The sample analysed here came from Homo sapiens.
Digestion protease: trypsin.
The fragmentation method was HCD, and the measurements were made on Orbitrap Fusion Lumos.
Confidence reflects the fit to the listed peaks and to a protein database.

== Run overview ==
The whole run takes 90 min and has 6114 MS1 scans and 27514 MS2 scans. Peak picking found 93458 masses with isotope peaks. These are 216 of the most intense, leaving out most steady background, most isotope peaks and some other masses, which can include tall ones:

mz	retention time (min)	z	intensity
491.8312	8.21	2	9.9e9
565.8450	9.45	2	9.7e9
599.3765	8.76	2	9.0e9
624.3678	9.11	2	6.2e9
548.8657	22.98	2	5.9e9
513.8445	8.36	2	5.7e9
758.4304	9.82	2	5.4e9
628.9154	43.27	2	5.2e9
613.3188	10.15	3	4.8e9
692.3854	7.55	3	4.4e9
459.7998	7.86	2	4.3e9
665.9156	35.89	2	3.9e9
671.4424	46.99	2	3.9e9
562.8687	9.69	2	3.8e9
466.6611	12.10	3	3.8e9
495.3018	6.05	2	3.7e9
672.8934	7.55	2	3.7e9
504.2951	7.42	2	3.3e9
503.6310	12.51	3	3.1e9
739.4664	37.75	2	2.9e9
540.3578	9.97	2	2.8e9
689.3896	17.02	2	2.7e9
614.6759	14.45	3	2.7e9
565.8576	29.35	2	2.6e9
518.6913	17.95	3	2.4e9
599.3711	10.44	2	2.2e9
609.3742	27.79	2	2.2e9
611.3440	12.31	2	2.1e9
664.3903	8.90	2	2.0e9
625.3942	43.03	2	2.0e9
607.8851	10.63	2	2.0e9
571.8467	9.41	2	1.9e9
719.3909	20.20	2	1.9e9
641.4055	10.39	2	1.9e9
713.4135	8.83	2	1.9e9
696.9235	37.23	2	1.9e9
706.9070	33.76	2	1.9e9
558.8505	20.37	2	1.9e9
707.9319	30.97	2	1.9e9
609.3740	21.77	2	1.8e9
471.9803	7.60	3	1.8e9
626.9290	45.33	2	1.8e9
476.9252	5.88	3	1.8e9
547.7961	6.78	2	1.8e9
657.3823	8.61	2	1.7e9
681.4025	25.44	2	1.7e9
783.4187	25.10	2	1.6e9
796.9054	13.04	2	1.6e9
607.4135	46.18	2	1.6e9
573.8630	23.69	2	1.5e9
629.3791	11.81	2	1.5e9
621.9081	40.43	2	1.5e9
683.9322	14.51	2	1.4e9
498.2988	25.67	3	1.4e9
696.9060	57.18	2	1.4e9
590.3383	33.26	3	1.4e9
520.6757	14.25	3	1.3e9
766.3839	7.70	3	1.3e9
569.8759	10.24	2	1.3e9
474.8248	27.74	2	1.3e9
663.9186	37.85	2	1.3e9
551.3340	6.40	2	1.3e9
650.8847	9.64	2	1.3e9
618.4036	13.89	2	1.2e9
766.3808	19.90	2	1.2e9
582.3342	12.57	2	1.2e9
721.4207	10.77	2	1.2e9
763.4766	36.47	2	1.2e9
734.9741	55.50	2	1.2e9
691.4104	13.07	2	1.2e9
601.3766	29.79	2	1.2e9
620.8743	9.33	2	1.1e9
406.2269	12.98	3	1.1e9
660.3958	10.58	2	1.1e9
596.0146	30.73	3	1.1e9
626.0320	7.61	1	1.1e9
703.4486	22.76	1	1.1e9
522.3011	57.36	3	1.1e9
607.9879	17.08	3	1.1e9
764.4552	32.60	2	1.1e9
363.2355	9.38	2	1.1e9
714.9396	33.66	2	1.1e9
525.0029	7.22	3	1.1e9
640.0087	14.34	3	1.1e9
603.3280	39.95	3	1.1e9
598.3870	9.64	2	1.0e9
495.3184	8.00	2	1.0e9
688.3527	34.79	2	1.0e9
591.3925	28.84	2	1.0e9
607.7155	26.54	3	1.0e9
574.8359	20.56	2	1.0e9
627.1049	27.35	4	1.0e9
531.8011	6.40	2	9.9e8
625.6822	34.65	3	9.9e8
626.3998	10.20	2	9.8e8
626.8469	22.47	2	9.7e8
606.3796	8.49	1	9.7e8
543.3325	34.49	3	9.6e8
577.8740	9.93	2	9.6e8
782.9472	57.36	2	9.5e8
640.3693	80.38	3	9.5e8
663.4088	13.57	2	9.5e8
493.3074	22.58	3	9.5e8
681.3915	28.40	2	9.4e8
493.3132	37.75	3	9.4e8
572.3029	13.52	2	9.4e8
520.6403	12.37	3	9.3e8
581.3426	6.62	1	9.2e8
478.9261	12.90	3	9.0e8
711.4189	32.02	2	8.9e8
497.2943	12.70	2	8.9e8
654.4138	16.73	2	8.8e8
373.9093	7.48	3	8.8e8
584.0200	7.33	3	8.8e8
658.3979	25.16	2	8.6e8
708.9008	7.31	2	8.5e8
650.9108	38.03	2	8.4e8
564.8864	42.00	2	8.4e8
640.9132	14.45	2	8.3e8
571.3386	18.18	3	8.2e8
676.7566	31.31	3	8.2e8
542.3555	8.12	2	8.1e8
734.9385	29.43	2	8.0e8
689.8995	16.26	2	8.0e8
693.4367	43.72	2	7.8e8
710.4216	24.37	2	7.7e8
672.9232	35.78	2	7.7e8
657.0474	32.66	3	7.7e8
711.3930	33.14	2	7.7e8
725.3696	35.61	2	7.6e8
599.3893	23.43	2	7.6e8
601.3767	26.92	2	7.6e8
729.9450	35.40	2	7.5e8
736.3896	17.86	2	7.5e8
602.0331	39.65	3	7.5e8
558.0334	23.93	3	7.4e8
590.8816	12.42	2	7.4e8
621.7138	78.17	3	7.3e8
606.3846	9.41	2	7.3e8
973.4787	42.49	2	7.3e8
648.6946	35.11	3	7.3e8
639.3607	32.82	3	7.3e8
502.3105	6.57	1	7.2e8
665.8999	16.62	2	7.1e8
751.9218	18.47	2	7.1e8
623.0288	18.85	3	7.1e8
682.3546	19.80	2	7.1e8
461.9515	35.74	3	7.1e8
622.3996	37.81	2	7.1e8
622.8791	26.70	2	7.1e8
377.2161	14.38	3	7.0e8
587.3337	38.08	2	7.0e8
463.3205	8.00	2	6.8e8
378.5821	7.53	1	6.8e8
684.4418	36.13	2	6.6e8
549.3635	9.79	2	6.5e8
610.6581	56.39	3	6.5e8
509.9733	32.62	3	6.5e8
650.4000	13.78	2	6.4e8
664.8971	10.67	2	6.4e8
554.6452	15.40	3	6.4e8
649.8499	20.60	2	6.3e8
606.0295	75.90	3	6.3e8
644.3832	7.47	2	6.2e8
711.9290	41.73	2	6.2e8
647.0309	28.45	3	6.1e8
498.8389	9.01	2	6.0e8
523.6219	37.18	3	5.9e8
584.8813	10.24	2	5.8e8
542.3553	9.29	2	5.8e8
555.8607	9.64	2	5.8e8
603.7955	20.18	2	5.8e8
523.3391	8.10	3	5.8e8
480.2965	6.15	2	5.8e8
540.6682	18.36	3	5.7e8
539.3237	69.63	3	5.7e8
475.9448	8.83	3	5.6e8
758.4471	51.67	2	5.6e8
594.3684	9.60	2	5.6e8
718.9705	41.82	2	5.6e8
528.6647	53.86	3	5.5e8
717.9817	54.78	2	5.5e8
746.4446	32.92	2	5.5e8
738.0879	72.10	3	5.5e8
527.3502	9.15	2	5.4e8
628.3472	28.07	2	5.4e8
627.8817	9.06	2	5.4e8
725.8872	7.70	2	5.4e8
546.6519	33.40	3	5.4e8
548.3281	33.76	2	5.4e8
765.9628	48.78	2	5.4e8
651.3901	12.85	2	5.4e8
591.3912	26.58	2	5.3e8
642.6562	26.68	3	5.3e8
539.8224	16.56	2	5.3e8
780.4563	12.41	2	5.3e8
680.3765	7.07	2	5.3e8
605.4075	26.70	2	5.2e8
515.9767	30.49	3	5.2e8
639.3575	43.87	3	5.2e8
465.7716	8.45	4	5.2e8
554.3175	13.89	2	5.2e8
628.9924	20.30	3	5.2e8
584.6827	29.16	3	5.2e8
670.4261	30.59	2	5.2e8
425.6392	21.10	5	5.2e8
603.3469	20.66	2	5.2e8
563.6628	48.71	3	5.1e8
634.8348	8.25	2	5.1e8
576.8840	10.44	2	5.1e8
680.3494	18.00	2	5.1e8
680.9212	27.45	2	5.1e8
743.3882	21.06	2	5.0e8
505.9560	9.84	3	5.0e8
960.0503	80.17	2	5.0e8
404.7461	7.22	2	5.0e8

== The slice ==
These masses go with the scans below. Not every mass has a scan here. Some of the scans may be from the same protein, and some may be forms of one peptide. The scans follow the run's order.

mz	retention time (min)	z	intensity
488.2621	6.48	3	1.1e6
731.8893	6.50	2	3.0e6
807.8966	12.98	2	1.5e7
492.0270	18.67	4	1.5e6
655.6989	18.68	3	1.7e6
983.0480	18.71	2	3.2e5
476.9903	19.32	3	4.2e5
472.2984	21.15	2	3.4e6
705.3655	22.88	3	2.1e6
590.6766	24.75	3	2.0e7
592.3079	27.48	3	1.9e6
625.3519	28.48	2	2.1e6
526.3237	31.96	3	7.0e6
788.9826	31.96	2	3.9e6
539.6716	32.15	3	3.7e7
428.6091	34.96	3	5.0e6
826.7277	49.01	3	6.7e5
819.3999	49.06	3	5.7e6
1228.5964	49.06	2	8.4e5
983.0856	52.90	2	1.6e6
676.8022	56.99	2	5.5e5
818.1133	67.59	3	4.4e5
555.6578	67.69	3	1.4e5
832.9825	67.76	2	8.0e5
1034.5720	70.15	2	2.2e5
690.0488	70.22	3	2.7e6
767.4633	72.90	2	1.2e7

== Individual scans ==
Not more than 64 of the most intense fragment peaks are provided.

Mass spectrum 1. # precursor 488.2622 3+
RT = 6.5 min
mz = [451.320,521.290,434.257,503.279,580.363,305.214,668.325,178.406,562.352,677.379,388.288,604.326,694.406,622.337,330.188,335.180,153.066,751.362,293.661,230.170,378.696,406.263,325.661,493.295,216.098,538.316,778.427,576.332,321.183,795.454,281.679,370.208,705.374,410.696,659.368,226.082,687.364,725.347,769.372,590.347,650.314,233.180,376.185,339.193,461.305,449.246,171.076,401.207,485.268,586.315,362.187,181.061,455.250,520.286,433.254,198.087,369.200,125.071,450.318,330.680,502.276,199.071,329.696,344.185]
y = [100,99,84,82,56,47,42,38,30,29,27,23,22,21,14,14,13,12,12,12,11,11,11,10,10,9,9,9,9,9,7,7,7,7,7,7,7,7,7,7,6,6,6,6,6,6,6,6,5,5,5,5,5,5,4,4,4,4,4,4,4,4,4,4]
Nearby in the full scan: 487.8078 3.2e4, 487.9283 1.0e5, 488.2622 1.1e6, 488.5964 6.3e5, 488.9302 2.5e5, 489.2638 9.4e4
Plausible peptides:
- (tmtpro)-ESM(ox)TNEK(tmtpro)	99%
Fragment ions:
- int. TN-H2O, 198.087
- int. TN, 216.098
- y2-H2O(2+), 281.679
- cleaved tag, 305.214
- y3-NH3(2+), 339.193
- a1, 406.263
- b1, 434.257
- y1, 451.320
- a2, 493.295
- b2-H2O, 503.279
- b2, 521.290
- y2-H2O, 562.352
- y2, 580.363
- b3-CH4SO, 604.326
- b3-H2O, 650.314
- b3, 668.325
- y3-NH3, 677.379
- y3, 694.406
- b4-CH4SO, 705.374
- b4-H2O, 751.362
- b4, 769.372
- y4-NH3, 778.427
- y4, 795.454

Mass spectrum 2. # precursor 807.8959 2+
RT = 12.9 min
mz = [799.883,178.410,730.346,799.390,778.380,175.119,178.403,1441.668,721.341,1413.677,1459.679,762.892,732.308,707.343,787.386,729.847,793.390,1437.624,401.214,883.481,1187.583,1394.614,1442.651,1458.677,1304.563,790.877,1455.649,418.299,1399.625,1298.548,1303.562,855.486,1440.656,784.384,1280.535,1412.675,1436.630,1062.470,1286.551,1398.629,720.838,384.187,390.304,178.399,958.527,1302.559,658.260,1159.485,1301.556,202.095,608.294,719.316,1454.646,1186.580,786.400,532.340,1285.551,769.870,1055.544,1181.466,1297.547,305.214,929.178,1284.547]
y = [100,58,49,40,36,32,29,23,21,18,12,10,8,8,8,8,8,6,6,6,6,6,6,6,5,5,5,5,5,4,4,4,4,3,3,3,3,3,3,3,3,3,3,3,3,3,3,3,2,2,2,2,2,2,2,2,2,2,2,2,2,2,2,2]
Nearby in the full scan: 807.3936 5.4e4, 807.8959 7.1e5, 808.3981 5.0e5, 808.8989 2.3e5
Plausible peptides: none found

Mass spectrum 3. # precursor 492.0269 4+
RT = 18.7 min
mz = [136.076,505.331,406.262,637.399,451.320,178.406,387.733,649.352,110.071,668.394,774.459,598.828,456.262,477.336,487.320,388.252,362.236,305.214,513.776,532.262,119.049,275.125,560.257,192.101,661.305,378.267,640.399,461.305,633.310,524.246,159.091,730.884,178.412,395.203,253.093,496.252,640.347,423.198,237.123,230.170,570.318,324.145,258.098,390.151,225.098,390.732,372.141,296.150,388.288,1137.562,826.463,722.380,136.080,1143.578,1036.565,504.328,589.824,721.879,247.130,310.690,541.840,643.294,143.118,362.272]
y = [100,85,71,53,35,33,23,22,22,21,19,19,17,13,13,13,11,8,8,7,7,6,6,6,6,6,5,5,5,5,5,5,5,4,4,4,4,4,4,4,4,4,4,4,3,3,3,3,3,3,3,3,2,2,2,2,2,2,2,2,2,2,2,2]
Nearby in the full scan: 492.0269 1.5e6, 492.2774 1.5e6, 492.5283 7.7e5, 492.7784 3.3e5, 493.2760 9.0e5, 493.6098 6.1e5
Plausible peptides:
- (tmtpro)-TVYTGIDHHWK(tmtpro)	99%
Fragment ions:
- imm. H, 110.071
- imm. Y, 136.076
- imm. W, 159.091
- int. DH-CO, 225.098
- int. HH-CO, 247.130
- int. DH, 253.093
- int. HH, 275.125
- int. HW-CO, 296.150
- cleaved tag, 305.214
- y2-NH3(2+), 310.690
- int. HW, 324.145
- a1, 378.267
- y3(2+), 387.733
- int. DHH, 390.151
- b1, 406.262
- int. GIDH, 423.198
- y1, 451.320
- y4(2+), 456.262
- a2, 477.336
- b2-H2O, 487.320
- b2, 505.331
- y5(2+), 513.776
- y6(2+), 570.318
- y7-H2O(2+), 589.824
- y7(2+), 598.828
- y2, 637.399
- y8-H2O(2+), 640.347
- a3, 640.399
- y8(2+), 649.352
- b3, 668.394
- y9-H2O(2+), 721.879
- y9-H2O(2+) isotope, 722.380
- y9(2+), 730.884
- y3, 774.459
- b5, 826.463
- b7-H2O, 1036.565

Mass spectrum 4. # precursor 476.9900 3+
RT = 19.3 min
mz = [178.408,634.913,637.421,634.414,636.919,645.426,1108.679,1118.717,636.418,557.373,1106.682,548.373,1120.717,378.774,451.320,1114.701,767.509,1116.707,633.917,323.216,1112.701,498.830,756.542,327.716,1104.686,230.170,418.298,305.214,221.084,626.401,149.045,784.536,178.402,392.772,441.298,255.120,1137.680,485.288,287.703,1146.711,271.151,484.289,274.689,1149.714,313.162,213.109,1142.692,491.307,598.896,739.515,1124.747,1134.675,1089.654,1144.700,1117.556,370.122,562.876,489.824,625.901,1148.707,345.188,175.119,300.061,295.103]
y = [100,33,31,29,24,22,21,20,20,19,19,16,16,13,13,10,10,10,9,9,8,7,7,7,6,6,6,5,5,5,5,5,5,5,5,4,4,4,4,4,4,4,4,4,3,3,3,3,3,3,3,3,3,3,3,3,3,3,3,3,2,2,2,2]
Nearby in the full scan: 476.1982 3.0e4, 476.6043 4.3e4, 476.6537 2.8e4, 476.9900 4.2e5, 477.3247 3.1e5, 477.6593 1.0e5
Plausible peptides:
- (tmtpro)-LRPLPPK(tmtpro)	95%
Fragment ions:
- y2(2+), 274.689
- b2(2+), 287.703
- cleaved tag, 305.214
- y3(2+), 323.216
- b3-NH3(2+), 327.716
- b4(2+), 392.772
- b1, 418.298
- b5(2+), 441.298
- y1, 451.320
- b6(2+), 489.824
- y2, 548.373
- b2-NH3, 557.373
- y3, 645.426
- a4, 756.542
- b4-NH3, 767.509
- b4, 784.536

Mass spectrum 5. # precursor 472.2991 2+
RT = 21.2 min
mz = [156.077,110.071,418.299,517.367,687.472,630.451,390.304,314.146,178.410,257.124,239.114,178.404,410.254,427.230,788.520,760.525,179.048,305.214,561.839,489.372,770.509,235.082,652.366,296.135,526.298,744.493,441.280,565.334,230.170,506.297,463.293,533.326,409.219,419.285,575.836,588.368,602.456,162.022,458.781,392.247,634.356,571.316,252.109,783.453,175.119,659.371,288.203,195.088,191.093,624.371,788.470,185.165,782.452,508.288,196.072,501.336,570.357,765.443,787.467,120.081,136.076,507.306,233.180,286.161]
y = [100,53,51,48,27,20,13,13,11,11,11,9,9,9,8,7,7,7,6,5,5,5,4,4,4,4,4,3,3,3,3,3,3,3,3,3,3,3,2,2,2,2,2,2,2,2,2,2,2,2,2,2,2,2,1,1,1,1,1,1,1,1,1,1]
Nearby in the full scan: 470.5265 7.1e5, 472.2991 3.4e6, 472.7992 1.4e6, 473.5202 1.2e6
Plausible peptides: no peptide assigned

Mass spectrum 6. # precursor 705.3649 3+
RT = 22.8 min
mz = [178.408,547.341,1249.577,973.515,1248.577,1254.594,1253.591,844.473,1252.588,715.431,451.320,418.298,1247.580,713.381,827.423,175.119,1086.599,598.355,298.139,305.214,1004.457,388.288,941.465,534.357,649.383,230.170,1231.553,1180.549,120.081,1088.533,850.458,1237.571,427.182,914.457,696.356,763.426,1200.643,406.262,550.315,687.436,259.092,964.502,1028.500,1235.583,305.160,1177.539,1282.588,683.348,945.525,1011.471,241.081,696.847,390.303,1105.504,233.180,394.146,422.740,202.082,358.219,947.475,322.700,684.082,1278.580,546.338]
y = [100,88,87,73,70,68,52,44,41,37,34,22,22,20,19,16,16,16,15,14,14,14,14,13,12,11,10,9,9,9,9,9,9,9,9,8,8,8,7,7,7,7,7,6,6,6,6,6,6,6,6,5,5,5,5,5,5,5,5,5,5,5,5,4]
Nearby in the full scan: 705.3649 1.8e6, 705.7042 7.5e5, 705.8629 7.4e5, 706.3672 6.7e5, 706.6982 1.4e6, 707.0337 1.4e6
Plausible peptides:
- (tmtpro)-IEPAEELNSNDM(ox)K(tmtpro)	90%
Fragment ions:
- int. EPA, 298.139
- cleaved tag, 305.214
- a1, 390.303
- b1, 418.298
- int. EPAE, 427.182
- y1, 451.320
- y2-CH4SO, 534.357
- b2, 547.341
- y2, 598.355
- y3-CH4SO, 649.383
- a4, 687.436
- y3-NH3, 696.356
- y3, 713.381
- b4, 715.431
- y4-CH4SO, 763.426
- y4, 827.423
- b5, 844.473
- y5-CH4SO, 850.458
- y5, 914.457
- a6, 945.525
- y6-CH4SO, 964.502
- b6, 973.515
- y6-NH3, 1011.471
- y6, 1028.500
- b7, 1086.599
- b8, 1200.643
- y8-NH3, 1253.591
- y8-NH3 isotope, 1254.594

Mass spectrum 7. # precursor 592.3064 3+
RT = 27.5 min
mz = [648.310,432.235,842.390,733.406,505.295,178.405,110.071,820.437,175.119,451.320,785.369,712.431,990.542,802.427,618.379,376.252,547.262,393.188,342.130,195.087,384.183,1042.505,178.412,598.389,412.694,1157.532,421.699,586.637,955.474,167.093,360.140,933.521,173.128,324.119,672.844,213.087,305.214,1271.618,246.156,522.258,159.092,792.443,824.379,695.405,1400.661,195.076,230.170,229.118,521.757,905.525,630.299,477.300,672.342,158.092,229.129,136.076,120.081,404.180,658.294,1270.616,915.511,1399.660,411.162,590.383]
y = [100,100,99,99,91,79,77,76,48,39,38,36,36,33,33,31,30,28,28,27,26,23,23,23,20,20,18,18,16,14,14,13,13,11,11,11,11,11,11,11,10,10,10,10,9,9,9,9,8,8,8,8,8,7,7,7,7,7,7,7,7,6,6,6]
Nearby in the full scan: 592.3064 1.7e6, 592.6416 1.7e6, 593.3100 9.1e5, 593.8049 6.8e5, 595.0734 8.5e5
Plausible peptides:
- (tmtpro)-AELDSLGHTDWAR	99%
Fragment ions:
- imm. H, 110.071
- y1-NH3, 158.092
- imm. W, 159.092
- int. GH-CO, 167.093
- y1, 175.119
- int. GH, 195.087
- int. LD, 229.118
- y2-NH3, 229.129
- y2, 246.156
- cleaved tag, 305.214
- b1, 376.252
- y6-H2O(2+), 384.183
- y6(2+), 393.188
- int. GHTD, 411.162
- y7-H2O(2+), 412.694
- y7(2+), 421.699
- y3, 432.235
- a2, 477.300
- b2, 505.295
- y9(2+), 521.757
- y9(2+) isotope, 522.258
- y4, 547.262
- a3, 590.383
- b3, 618.379
- y5-H2O, 630.299
- y5, 648.310
- b10(2+), 672.342
- b10(2+) isotope, 672.844
- b4, 733.406
- y6, 785.369
- a5, 792.443
- b5-H2O, 802.427
- b5, 820.437
- y7-H2O, 824.379
- y7, 842.390
- a6, 905.525
- b6-H2O, 915.511
- b6, 933.521
- y8, 955.474
- b7, 990.542
- y9, 1042.505
- y10, 1157.532
- y11, 1270.616
- y12, 1399.660
- y12 isotope, 1400.661

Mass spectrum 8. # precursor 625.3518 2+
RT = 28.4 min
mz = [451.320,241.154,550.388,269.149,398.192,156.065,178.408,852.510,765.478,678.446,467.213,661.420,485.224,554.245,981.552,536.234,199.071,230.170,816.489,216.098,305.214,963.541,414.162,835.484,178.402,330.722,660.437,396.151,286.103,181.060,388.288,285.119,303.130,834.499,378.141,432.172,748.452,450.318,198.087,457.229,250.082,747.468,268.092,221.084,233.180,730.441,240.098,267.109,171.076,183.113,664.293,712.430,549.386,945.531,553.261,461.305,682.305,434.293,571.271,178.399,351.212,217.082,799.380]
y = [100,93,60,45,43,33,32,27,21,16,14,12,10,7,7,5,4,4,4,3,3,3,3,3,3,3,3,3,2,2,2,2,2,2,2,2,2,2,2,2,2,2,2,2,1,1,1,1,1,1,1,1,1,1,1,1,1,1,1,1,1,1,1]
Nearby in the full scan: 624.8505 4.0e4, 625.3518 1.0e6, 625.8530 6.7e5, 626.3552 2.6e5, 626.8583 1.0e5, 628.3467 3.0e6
Plausible peptides: unknown

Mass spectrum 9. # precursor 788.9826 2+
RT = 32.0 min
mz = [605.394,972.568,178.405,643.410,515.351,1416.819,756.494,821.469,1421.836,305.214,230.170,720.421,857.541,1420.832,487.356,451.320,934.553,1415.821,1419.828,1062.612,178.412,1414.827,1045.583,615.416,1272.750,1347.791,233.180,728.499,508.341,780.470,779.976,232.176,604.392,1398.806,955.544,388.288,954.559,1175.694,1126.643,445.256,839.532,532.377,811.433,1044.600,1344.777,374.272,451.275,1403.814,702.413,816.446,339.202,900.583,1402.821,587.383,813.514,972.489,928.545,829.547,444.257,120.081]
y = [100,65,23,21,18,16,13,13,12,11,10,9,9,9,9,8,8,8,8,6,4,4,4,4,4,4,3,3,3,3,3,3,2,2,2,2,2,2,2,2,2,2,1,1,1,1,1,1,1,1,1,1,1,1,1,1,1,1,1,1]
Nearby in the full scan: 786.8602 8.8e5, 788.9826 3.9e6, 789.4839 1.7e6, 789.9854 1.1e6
Plausible peptides:
- (tmtpro)-PIQLTDPGK(tmtpro)	99%
Fragment ions:
- cleaved tag, 305.214
- a1, 374.272
- y1, 451.320
- a2, 487.356
- y2, 508.341
- b2, 515.351
- y3-H2O, 587.383
- y3, 605.394
- a3, 615.416
- b3, 643.410
- y4-H2O, 702.413
- y4, 720.421
- a4, 728.499
- b4, 756.494
- precursor-H2O(2+), 779.976
- precursor-NH3(2+), 780.470
- y5, 821.469
- a5, 829.547
- b5-H2O, 839.532
- b5, 857.541
- y6, 934.553
- b6-H2O, 954.559
- b6-NH3, 955.544
- b6, 972.568
- y7-H2O, 1044.600
- y7-NH3, 1045.583
- y7, 1062.612
- b8, 1126.643
- y8, 1175.694

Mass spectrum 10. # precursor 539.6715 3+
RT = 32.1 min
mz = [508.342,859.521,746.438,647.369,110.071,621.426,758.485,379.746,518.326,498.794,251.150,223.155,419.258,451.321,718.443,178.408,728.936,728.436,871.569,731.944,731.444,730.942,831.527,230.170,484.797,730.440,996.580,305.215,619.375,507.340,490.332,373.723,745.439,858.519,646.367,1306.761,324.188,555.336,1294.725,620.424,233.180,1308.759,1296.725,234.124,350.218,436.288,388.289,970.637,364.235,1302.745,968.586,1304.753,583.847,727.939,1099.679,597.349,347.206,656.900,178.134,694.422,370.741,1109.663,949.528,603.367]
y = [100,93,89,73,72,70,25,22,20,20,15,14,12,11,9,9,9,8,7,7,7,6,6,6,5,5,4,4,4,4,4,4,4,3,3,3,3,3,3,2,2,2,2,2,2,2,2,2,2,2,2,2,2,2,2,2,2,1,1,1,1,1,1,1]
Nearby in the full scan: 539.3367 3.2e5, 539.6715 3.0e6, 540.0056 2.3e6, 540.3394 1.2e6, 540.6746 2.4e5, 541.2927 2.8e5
Plausible peptides:
- (tmtpro)-NVEVLHLGK(tmtpro)	99%
Fragment ions:
- imm. H, 110.071
- int. LH-CO, 223.155
- int. LH, 251.150
- cleaved tag, 305.215
- int. VLH, 350.218
- int. LHL, 364.235
- y4(2+), 379.746
- b1, 419.258
- y5(2+), 436.288
- y1, 451.321
- a2, 490.332
- b6(2+), 498.794
- y2, 508.342
- b2, 518.326
- b7(2+), 555.336
- b8(2+), 583.847
- a3, 619.375
- y3, 621.426
- b3, 647.369
- a4, 718.443
- b4, 746.438
- y4, 758.485
- a5, 831.527
- b5, 859.521
- y5, 871.569
- a6, 968.586
- y6, 970.637
- b6, 996.580
- y7, 1099.679
- b7, 1109.663

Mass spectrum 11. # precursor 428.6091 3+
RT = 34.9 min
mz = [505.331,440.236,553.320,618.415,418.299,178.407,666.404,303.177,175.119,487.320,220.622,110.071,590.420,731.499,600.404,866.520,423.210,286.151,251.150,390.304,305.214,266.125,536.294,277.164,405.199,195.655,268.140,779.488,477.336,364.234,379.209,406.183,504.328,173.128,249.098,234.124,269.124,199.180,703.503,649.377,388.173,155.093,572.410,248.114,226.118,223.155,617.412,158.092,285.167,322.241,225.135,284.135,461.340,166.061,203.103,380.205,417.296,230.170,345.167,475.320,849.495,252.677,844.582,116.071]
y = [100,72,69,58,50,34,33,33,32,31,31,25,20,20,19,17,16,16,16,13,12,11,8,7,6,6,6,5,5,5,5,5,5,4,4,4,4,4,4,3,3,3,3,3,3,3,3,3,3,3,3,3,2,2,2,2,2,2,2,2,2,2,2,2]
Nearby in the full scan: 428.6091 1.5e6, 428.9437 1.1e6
Plausible peptides:
- (tmtpro)-ISLLLHQR	99%
Fragment ions:
- imm. H, 110.071
- y1-NH3, 158.092
- y1, 175.119
- y3(2+), 220.622
- int. LH-CO, 223.155
- int. LH, 251.150
- int. HQ, 266.125
- y4(2+), 277.164
- y2-H2O, 285.167
- y2-NH3, 286.151
- y2, 303.177
- cleaved tag, 305.214
- int. LLH, 364.234
- int. LHQ, 379.209
- a1, 390.304
- b1, 418.299
- y3-NH3, 423.210
- y3, 440.236
- a2, 477.336
- b2-H2O, 487.320
- b2, 505.331
- y4-NH3, 536.294
- y4, 553.320
- a3, 590.420
- b3-H2O, 600.404
- b3, 618.415
- y5-NH3, 649.377
- y5, 666.404
- a4, 703.503
- b4, 731.499
- y6, 779.488
- b5, 844.582
- y7-NH3, 849.495
- y7, 866.520

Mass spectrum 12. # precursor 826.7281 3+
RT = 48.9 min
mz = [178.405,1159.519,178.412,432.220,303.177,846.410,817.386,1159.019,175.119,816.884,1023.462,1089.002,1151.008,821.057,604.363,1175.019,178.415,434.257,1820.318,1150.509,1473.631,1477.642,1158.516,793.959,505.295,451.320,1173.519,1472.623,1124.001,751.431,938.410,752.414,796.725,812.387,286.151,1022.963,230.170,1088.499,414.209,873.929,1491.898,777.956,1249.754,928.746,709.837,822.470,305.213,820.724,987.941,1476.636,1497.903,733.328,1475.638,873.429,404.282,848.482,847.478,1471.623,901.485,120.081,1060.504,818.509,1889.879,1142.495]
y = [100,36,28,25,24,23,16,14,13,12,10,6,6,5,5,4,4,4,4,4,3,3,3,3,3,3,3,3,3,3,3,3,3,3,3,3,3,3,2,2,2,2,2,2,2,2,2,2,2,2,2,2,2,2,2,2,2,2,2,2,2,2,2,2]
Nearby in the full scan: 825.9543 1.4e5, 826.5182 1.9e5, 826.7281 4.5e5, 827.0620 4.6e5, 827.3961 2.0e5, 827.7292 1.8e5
Plausible peptides:
- (tmtpro)-EAVFATC(cam)GQQVDIWDEQR with a sodium ion in place of a proton (+21.982 Da) (unlocalised)	90%
Fragment ions:
- imm. F, 120.081
- y1, 175.119
- y2-NH3, 286.151
- y2, 303.177
- cleaved tag, 305.213
- y3-H2O, 414.209
- y3, 432.220
- b1, 434.257
- b2, 505.295
- b3, 604.363
- y5, 733.328
- b4, 751.431
- precursor-H2O(3+), 820.724
- precursor-NH3(3+), 821.057
- b5, 822.470
- y6, 846.410
- y17(2+), 1022.963

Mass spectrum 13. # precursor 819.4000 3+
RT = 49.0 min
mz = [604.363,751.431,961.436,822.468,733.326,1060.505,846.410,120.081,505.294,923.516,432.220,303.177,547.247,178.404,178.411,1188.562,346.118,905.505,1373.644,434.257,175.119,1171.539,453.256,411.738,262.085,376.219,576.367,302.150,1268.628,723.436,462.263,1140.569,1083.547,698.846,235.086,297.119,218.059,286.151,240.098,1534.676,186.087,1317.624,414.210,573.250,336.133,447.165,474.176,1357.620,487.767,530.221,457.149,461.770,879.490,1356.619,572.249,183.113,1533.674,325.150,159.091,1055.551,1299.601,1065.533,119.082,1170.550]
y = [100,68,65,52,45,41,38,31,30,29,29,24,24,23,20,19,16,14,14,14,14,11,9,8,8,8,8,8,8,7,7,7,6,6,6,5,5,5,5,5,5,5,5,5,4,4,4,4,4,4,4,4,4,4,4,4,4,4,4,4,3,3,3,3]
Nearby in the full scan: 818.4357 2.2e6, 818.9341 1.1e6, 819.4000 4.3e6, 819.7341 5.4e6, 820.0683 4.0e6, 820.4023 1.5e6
Compared with scan 12, this peptide measures about 21.98 Da lighter. Shared peaks include scan 12's b3, b4, b5, y1, y2, y3, y5 and y6.
Plausible peptides:
- (tmtpro)-EAVFATC(cam)GQQVDIWDEQR	99%
Fragment ions:
- imm. F, 120.081
- imm. W, 159.091
- y1, 175.119
- int. GQ, 186.087
- int. C(cam)G, 218.059
- int. TC(cam), 262.085
- y2-NH3, 286.151
- y2, 303.177
- int. C(cam)GQ, 346.118
- y3-H2O, 414.210
- y3, 432.220
- b1, 434.257
- int. TC(cam)GQ, 447.165
- int. C(cam)GQQ, 474.176
- b2, 505.294
- y4-NH3, 530.221
- y4, 547.247
- a3, 576.367
- b3, 604.363
- a4, 723.436
- y5, 733.326
- b4, 751.431
- b5, 822.468
- y6, 846.410
- b6-H2O, 905.505
- b6, 923.516
- y7, 961.436
- a7, 1055.551
- y8, 1060.505
- b7-H2O, 1065.533
- b7, 1083.547
- b8, 1140.569
- y9-H2O, 1170.550
- y9-NH3, 1171.539
- y9, 1188.562
- b9, 1268.628
- y10-NH3, 1299.601
- y11-NH3, 1356.619
- y11-NH3 isotope, 1357.620
- y11, 1373.644
- y12, 1533.674
- y12 isotope, 1534.676

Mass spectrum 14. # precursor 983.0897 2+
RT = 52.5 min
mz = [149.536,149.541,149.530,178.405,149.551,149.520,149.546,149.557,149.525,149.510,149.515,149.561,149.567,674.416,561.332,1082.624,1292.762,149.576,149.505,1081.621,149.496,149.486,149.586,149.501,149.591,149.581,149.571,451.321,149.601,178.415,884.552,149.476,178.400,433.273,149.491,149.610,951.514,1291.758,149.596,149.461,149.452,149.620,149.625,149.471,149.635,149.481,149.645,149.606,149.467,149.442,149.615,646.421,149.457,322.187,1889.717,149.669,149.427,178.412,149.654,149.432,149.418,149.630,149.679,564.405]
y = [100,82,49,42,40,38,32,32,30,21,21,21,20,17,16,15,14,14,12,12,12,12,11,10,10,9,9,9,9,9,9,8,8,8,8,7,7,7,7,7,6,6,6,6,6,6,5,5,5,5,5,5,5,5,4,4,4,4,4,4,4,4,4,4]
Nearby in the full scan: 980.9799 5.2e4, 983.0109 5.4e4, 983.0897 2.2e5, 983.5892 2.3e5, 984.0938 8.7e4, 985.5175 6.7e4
Plausible peptides:
- (tmtpro)-QQLPLPYEQLK(tmtpro)	90%
Fragment ions:
- b1, 433.273
- y1, 451.321
- b2, 561.332
- y2, 564.405
- a3, 646.421
- b3, 674.416
- b5, 884.552
- y6, 1081.621
- y6 isotope, 1082.624
- y8, 1291.758

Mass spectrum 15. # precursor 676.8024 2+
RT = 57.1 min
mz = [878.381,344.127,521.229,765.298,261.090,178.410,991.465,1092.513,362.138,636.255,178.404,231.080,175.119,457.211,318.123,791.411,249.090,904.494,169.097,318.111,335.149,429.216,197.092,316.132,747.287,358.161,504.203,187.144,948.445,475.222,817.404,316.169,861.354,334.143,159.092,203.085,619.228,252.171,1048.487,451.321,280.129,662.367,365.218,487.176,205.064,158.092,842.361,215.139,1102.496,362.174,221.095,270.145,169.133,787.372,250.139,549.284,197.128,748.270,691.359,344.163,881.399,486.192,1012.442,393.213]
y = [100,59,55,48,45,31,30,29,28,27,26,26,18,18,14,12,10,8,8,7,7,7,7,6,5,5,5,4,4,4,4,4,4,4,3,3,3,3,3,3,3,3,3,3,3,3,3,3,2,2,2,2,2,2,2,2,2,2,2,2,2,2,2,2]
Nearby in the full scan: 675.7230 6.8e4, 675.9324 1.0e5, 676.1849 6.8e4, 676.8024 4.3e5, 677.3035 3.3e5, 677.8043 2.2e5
Plausible peptides:
- (ac)-AM(ox)TLLEDWC(cam)R	99%
Fragment ions:
- y1-NH3, 158.092
- imm. W, 159.092
- y1, 175.119
- int. TL-CO, 187.144
- b2-CH4SO, 197.092
- int. TL-H2O, 197.128
- int. TL, 215.139
- int. M(ox)T-CO, 221.095
- int. M(ox)T-H2O, 231.080
- int. M(ox)T, 249.090
- b2, 261.090
- y2-NH3, 318.123
- a3, 334.143
- y2, 335.149
- b3-H2O, 344.127
- int. M(ox)TL-H2O, 344.163
- int. LED, 358.161
- b3, 362.138
- int. M(ox)TL, 362.174
- b4-H2O, 457.211
- b4, 475.222
- y3-NH3, 504.203
- y3, 521.229
- y4-NH3, 619.228
- y4, 636.255
- y5-H2O, 747.287
- y5-NH3, 748.270
- y5, 765.298
- y6-NH3, 861.354
- y6, 878.381
- y7, 991.465
- y8, 1092.513

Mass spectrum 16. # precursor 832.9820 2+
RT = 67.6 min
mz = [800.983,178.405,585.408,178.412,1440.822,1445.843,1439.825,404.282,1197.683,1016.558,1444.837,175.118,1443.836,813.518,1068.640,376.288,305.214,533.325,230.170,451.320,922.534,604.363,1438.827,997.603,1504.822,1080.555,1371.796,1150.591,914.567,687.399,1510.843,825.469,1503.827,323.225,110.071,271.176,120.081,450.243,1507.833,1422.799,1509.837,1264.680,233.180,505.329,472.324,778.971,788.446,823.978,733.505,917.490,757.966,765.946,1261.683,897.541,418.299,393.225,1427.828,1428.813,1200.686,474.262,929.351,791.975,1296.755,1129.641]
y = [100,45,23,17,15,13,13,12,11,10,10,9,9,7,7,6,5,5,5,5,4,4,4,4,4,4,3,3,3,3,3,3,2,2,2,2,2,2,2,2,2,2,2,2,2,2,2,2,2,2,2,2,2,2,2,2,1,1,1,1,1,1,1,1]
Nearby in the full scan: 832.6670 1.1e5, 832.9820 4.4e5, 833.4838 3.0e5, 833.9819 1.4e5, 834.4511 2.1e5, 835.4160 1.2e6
Plausible peptides:
- (tmtpro)-VEAM(ox)TLDLALLR	99%
Fragment ions:
- y1, 175.118
- y2-NH3, 271.176
- cleaved tag, 305.214
- a1, 376.288
- b1, 404.282
- y4, 472.324
- a2, 505.329
- b2, 533.325
- y5, 585.408
- b3, 604.363
- precursor-CH4SO(2+), 800.983
- y7, 813.518
- precursor-H2O(2+), 823.978
- y8-NH3, 897.541
- y8, 914.567
- y9-CH4SO, 997.603
- y10-CH4SO, 1068.640
- b7, 1080.555
- b8-CH4SO, 1129.641
- y11-CH4SO, 1197.683
- b9-CH4SO, 1200.686
- y11, 1261.683
- b9, 1264.680
Another precursor seems to contribute: (tmtpro)-VPADTEVVC(cam)APPTAYIDFAR, 3+, precursor 832.76. Ions: y3 393.225, b4 687.399, b5 788.446, b6 917.490, b7 1016.558, y10 1150.591

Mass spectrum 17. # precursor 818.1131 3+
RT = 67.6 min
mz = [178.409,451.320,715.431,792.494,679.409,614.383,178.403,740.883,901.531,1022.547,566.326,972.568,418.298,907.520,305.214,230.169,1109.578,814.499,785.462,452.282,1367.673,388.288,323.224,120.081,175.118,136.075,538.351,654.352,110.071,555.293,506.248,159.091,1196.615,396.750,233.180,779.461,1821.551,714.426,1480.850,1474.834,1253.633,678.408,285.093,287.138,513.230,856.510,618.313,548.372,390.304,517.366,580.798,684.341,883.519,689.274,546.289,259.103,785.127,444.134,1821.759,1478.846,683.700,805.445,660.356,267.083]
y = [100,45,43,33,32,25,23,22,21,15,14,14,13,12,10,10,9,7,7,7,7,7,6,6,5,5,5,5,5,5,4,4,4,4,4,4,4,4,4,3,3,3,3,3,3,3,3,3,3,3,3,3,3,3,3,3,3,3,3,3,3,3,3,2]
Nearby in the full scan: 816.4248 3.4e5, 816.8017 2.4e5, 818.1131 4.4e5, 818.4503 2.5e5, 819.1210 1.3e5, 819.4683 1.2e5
Plausible peptides:
- (tmtpro)-FNLIDDSSGNLASVTYK(tmtpro)	99%
Fragment ions:
- imm. F, 120.081
- imm. Y, 136.075
- int. SGN, 259.103
- cleaved tag, 305.214
- y1, 451.320
- b1, 452.282
- b2, 566.326
- y2, 614.383
- b3, 679.409
- y3, 715.431
- b4, 792.494
- y4, 814.499
- y5-H2O, 883.519
- y5, 901.531
- b5, 907.520
- y6, 972.568
- b6, 1022.547
- b7, 1109.578
- b8, 1196.615
- b9, 1253.633
- b10, 1367.673

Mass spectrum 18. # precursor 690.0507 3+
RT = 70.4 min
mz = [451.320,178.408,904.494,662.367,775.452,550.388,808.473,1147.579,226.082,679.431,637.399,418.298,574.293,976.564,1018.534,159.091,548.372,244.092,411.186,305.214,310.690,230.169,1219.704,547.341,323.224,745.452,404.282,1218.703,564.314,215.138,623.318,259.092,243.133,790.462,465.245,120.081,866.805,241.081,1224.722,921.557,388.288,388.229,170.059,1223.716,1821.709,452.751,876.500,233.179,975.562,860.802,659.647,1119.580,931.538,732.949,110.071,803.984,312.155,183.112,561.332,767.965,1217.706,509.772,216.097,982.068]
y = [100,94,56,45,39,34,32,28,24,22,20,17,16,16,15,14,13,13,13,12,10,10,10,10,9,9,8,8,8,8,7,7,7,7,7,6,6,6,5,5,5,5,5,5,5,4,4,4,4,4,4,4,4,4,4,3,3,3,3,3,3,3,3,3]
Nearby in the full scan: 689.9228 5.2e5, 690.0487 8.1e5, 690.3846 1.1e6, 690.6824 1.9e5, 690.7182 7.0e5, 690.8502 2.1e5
Plausible peptides:
- (tmtpro)-IEDLENEIEEVK(tmtpro)	99%
Fragment ions:
- int. LE-CO, 215.138
- int. EN-CO, 216.097
- int. EN-H2O, 226.082
- int. EE-H2O, 241.081
- int. LE, 243.133
- int. EN, 244.092
- int. EE, 259.092
- cleaved tag, 305.214
- b1, 418.298
- y1, 451.320
- b2, 547.341
- y2, 550.388
- b3, 662.367
- y3, 679.431
- b4, 775.452
- y4-H2O, 790.462
- y4, 808.473
- a5, 876.500
- b5, 904.494
- y5, 921.557
- b6, 1018.534
- a7, 1119.580
- b7, 1147.579

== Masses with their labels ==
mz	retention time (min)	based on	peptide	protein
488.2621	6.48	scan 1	(tmtpro)-ESM(ox)TNEK(tmtpro)	MKI67
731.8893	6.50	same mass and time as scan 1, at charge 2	(tmtpro)-ESM(ox)TNEK(tmtpro)	MKI67
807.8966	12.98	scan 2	unlabelled	-
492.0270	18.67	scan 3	(tmtpro)-TVYTGIDHHWK(tmtpro)	DCAF13
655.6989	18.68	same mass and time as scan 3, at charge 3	(tmtpro)-TVYTGIDHHWK(tmtpro)	DCAF13
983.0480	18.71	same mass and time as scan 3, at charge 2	(tmtpro)-TVYTGIDHHWK(tmtpro)	DCAF13
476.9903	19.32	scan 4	(tmtpro)-LRPLPPK(tmtpro)	SPIRE2
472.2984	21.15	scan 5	unlabelled	-
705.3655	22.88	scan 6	(tmtpro)-IEPAEELNSNDM(ox)K(tmtpro)	MKI67
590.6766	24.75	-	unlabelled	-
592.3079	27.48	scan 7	(tmtpro)-AELDSLGHTDWAR	SPIRE2
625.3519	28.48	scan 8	unlabelled	-
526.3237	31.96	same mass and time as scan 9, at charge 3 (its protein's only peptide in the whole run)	(tmtpro)-PIQLTDPGK(tmtpro)	RCL1 (rests on one peptide)
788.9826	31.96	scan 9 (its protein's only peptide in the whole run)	(tmtpro)-PIQLTDPGK(tmtpro)	RCL1 (rests on one peptide)
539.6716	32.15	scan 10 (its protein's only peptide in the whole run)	(tmtpro)-NVEVLHLGK(tmtpro)	PEX1 (rests on one peptide)
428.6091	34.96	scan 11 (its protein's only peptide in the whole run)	(tmtpro)-ISLLLHQR	ZNF398 (rests on one peptide)
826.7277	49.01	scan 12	(tmtpro)-EAVFATC(cam)GQQVDIWDEQR with a sodium ion in place of a proton (+21.982 Da) (unlocalised)	DCAF13
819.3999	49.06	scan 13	(tmtpro)-EAVFATC(cam)GQQVDIWDEQR	DCAF13
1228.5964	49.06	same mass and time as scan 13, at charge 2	(tmtpro)-EAVFATC(cam)GQQVDIWDEQR	DCAF13
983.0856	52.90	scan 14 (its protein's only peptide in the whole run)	(tmtpro)-QQLPLPYEQLK(tmtpro)	MAD2L1BP (rests on one peptide)
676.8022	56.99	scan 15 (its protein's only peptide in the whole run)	(ac)-AM(ox)TLLEDWC(cam)R	PNMA1 (rests on one peptide)
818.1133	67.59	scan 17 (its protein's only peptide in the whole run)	(tmtpro)-FNLIDDSSGNLASVTYK(tmtpro)	SLC6A15 (rests on one peptide)
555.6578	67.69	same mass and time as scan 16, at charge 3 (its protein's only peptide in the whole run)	(tmtpro)-VEAM(ox)TLDLALLR	WWOX (rests on one peptide)
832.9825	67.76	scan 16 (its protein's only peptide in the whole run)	(tmtpro)-VEAM(ox)TLDLALLR	WWOX (rests on one peptide)
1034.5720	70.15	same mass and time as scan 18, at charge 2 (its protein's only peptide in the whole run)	(tmtpro)-IEDLENEIEEVK(tmtpro)	CENPH (rests on one peptide)
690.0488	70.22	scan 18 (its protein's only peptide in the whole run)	(tmtpro)-IEDLENEIEEVK(tmtpro)	CENPH (rests on one peptide)
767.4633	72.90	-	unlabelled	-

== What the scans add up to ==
- Scans 1 and 6: 2 peptides of Proliferation marker protein Ki-67 (MKI67, P46013). These scans cover residues 1725-1731 and 3059-3071 of its 3256 residues.
- Scans 3, 12 and 13: 2 peptides of DDB1- and CUL4-associated factor 13 (DCAF13, Q9NV06). These scans cover residues 157-185 of its 445 residues.
- Scans 4 and 7: 2 peptides of Protein spire homolog 2 (SPIRE2, Q8WWL2). These scans cover residues 232-244 and 332-338 of its 714 residues.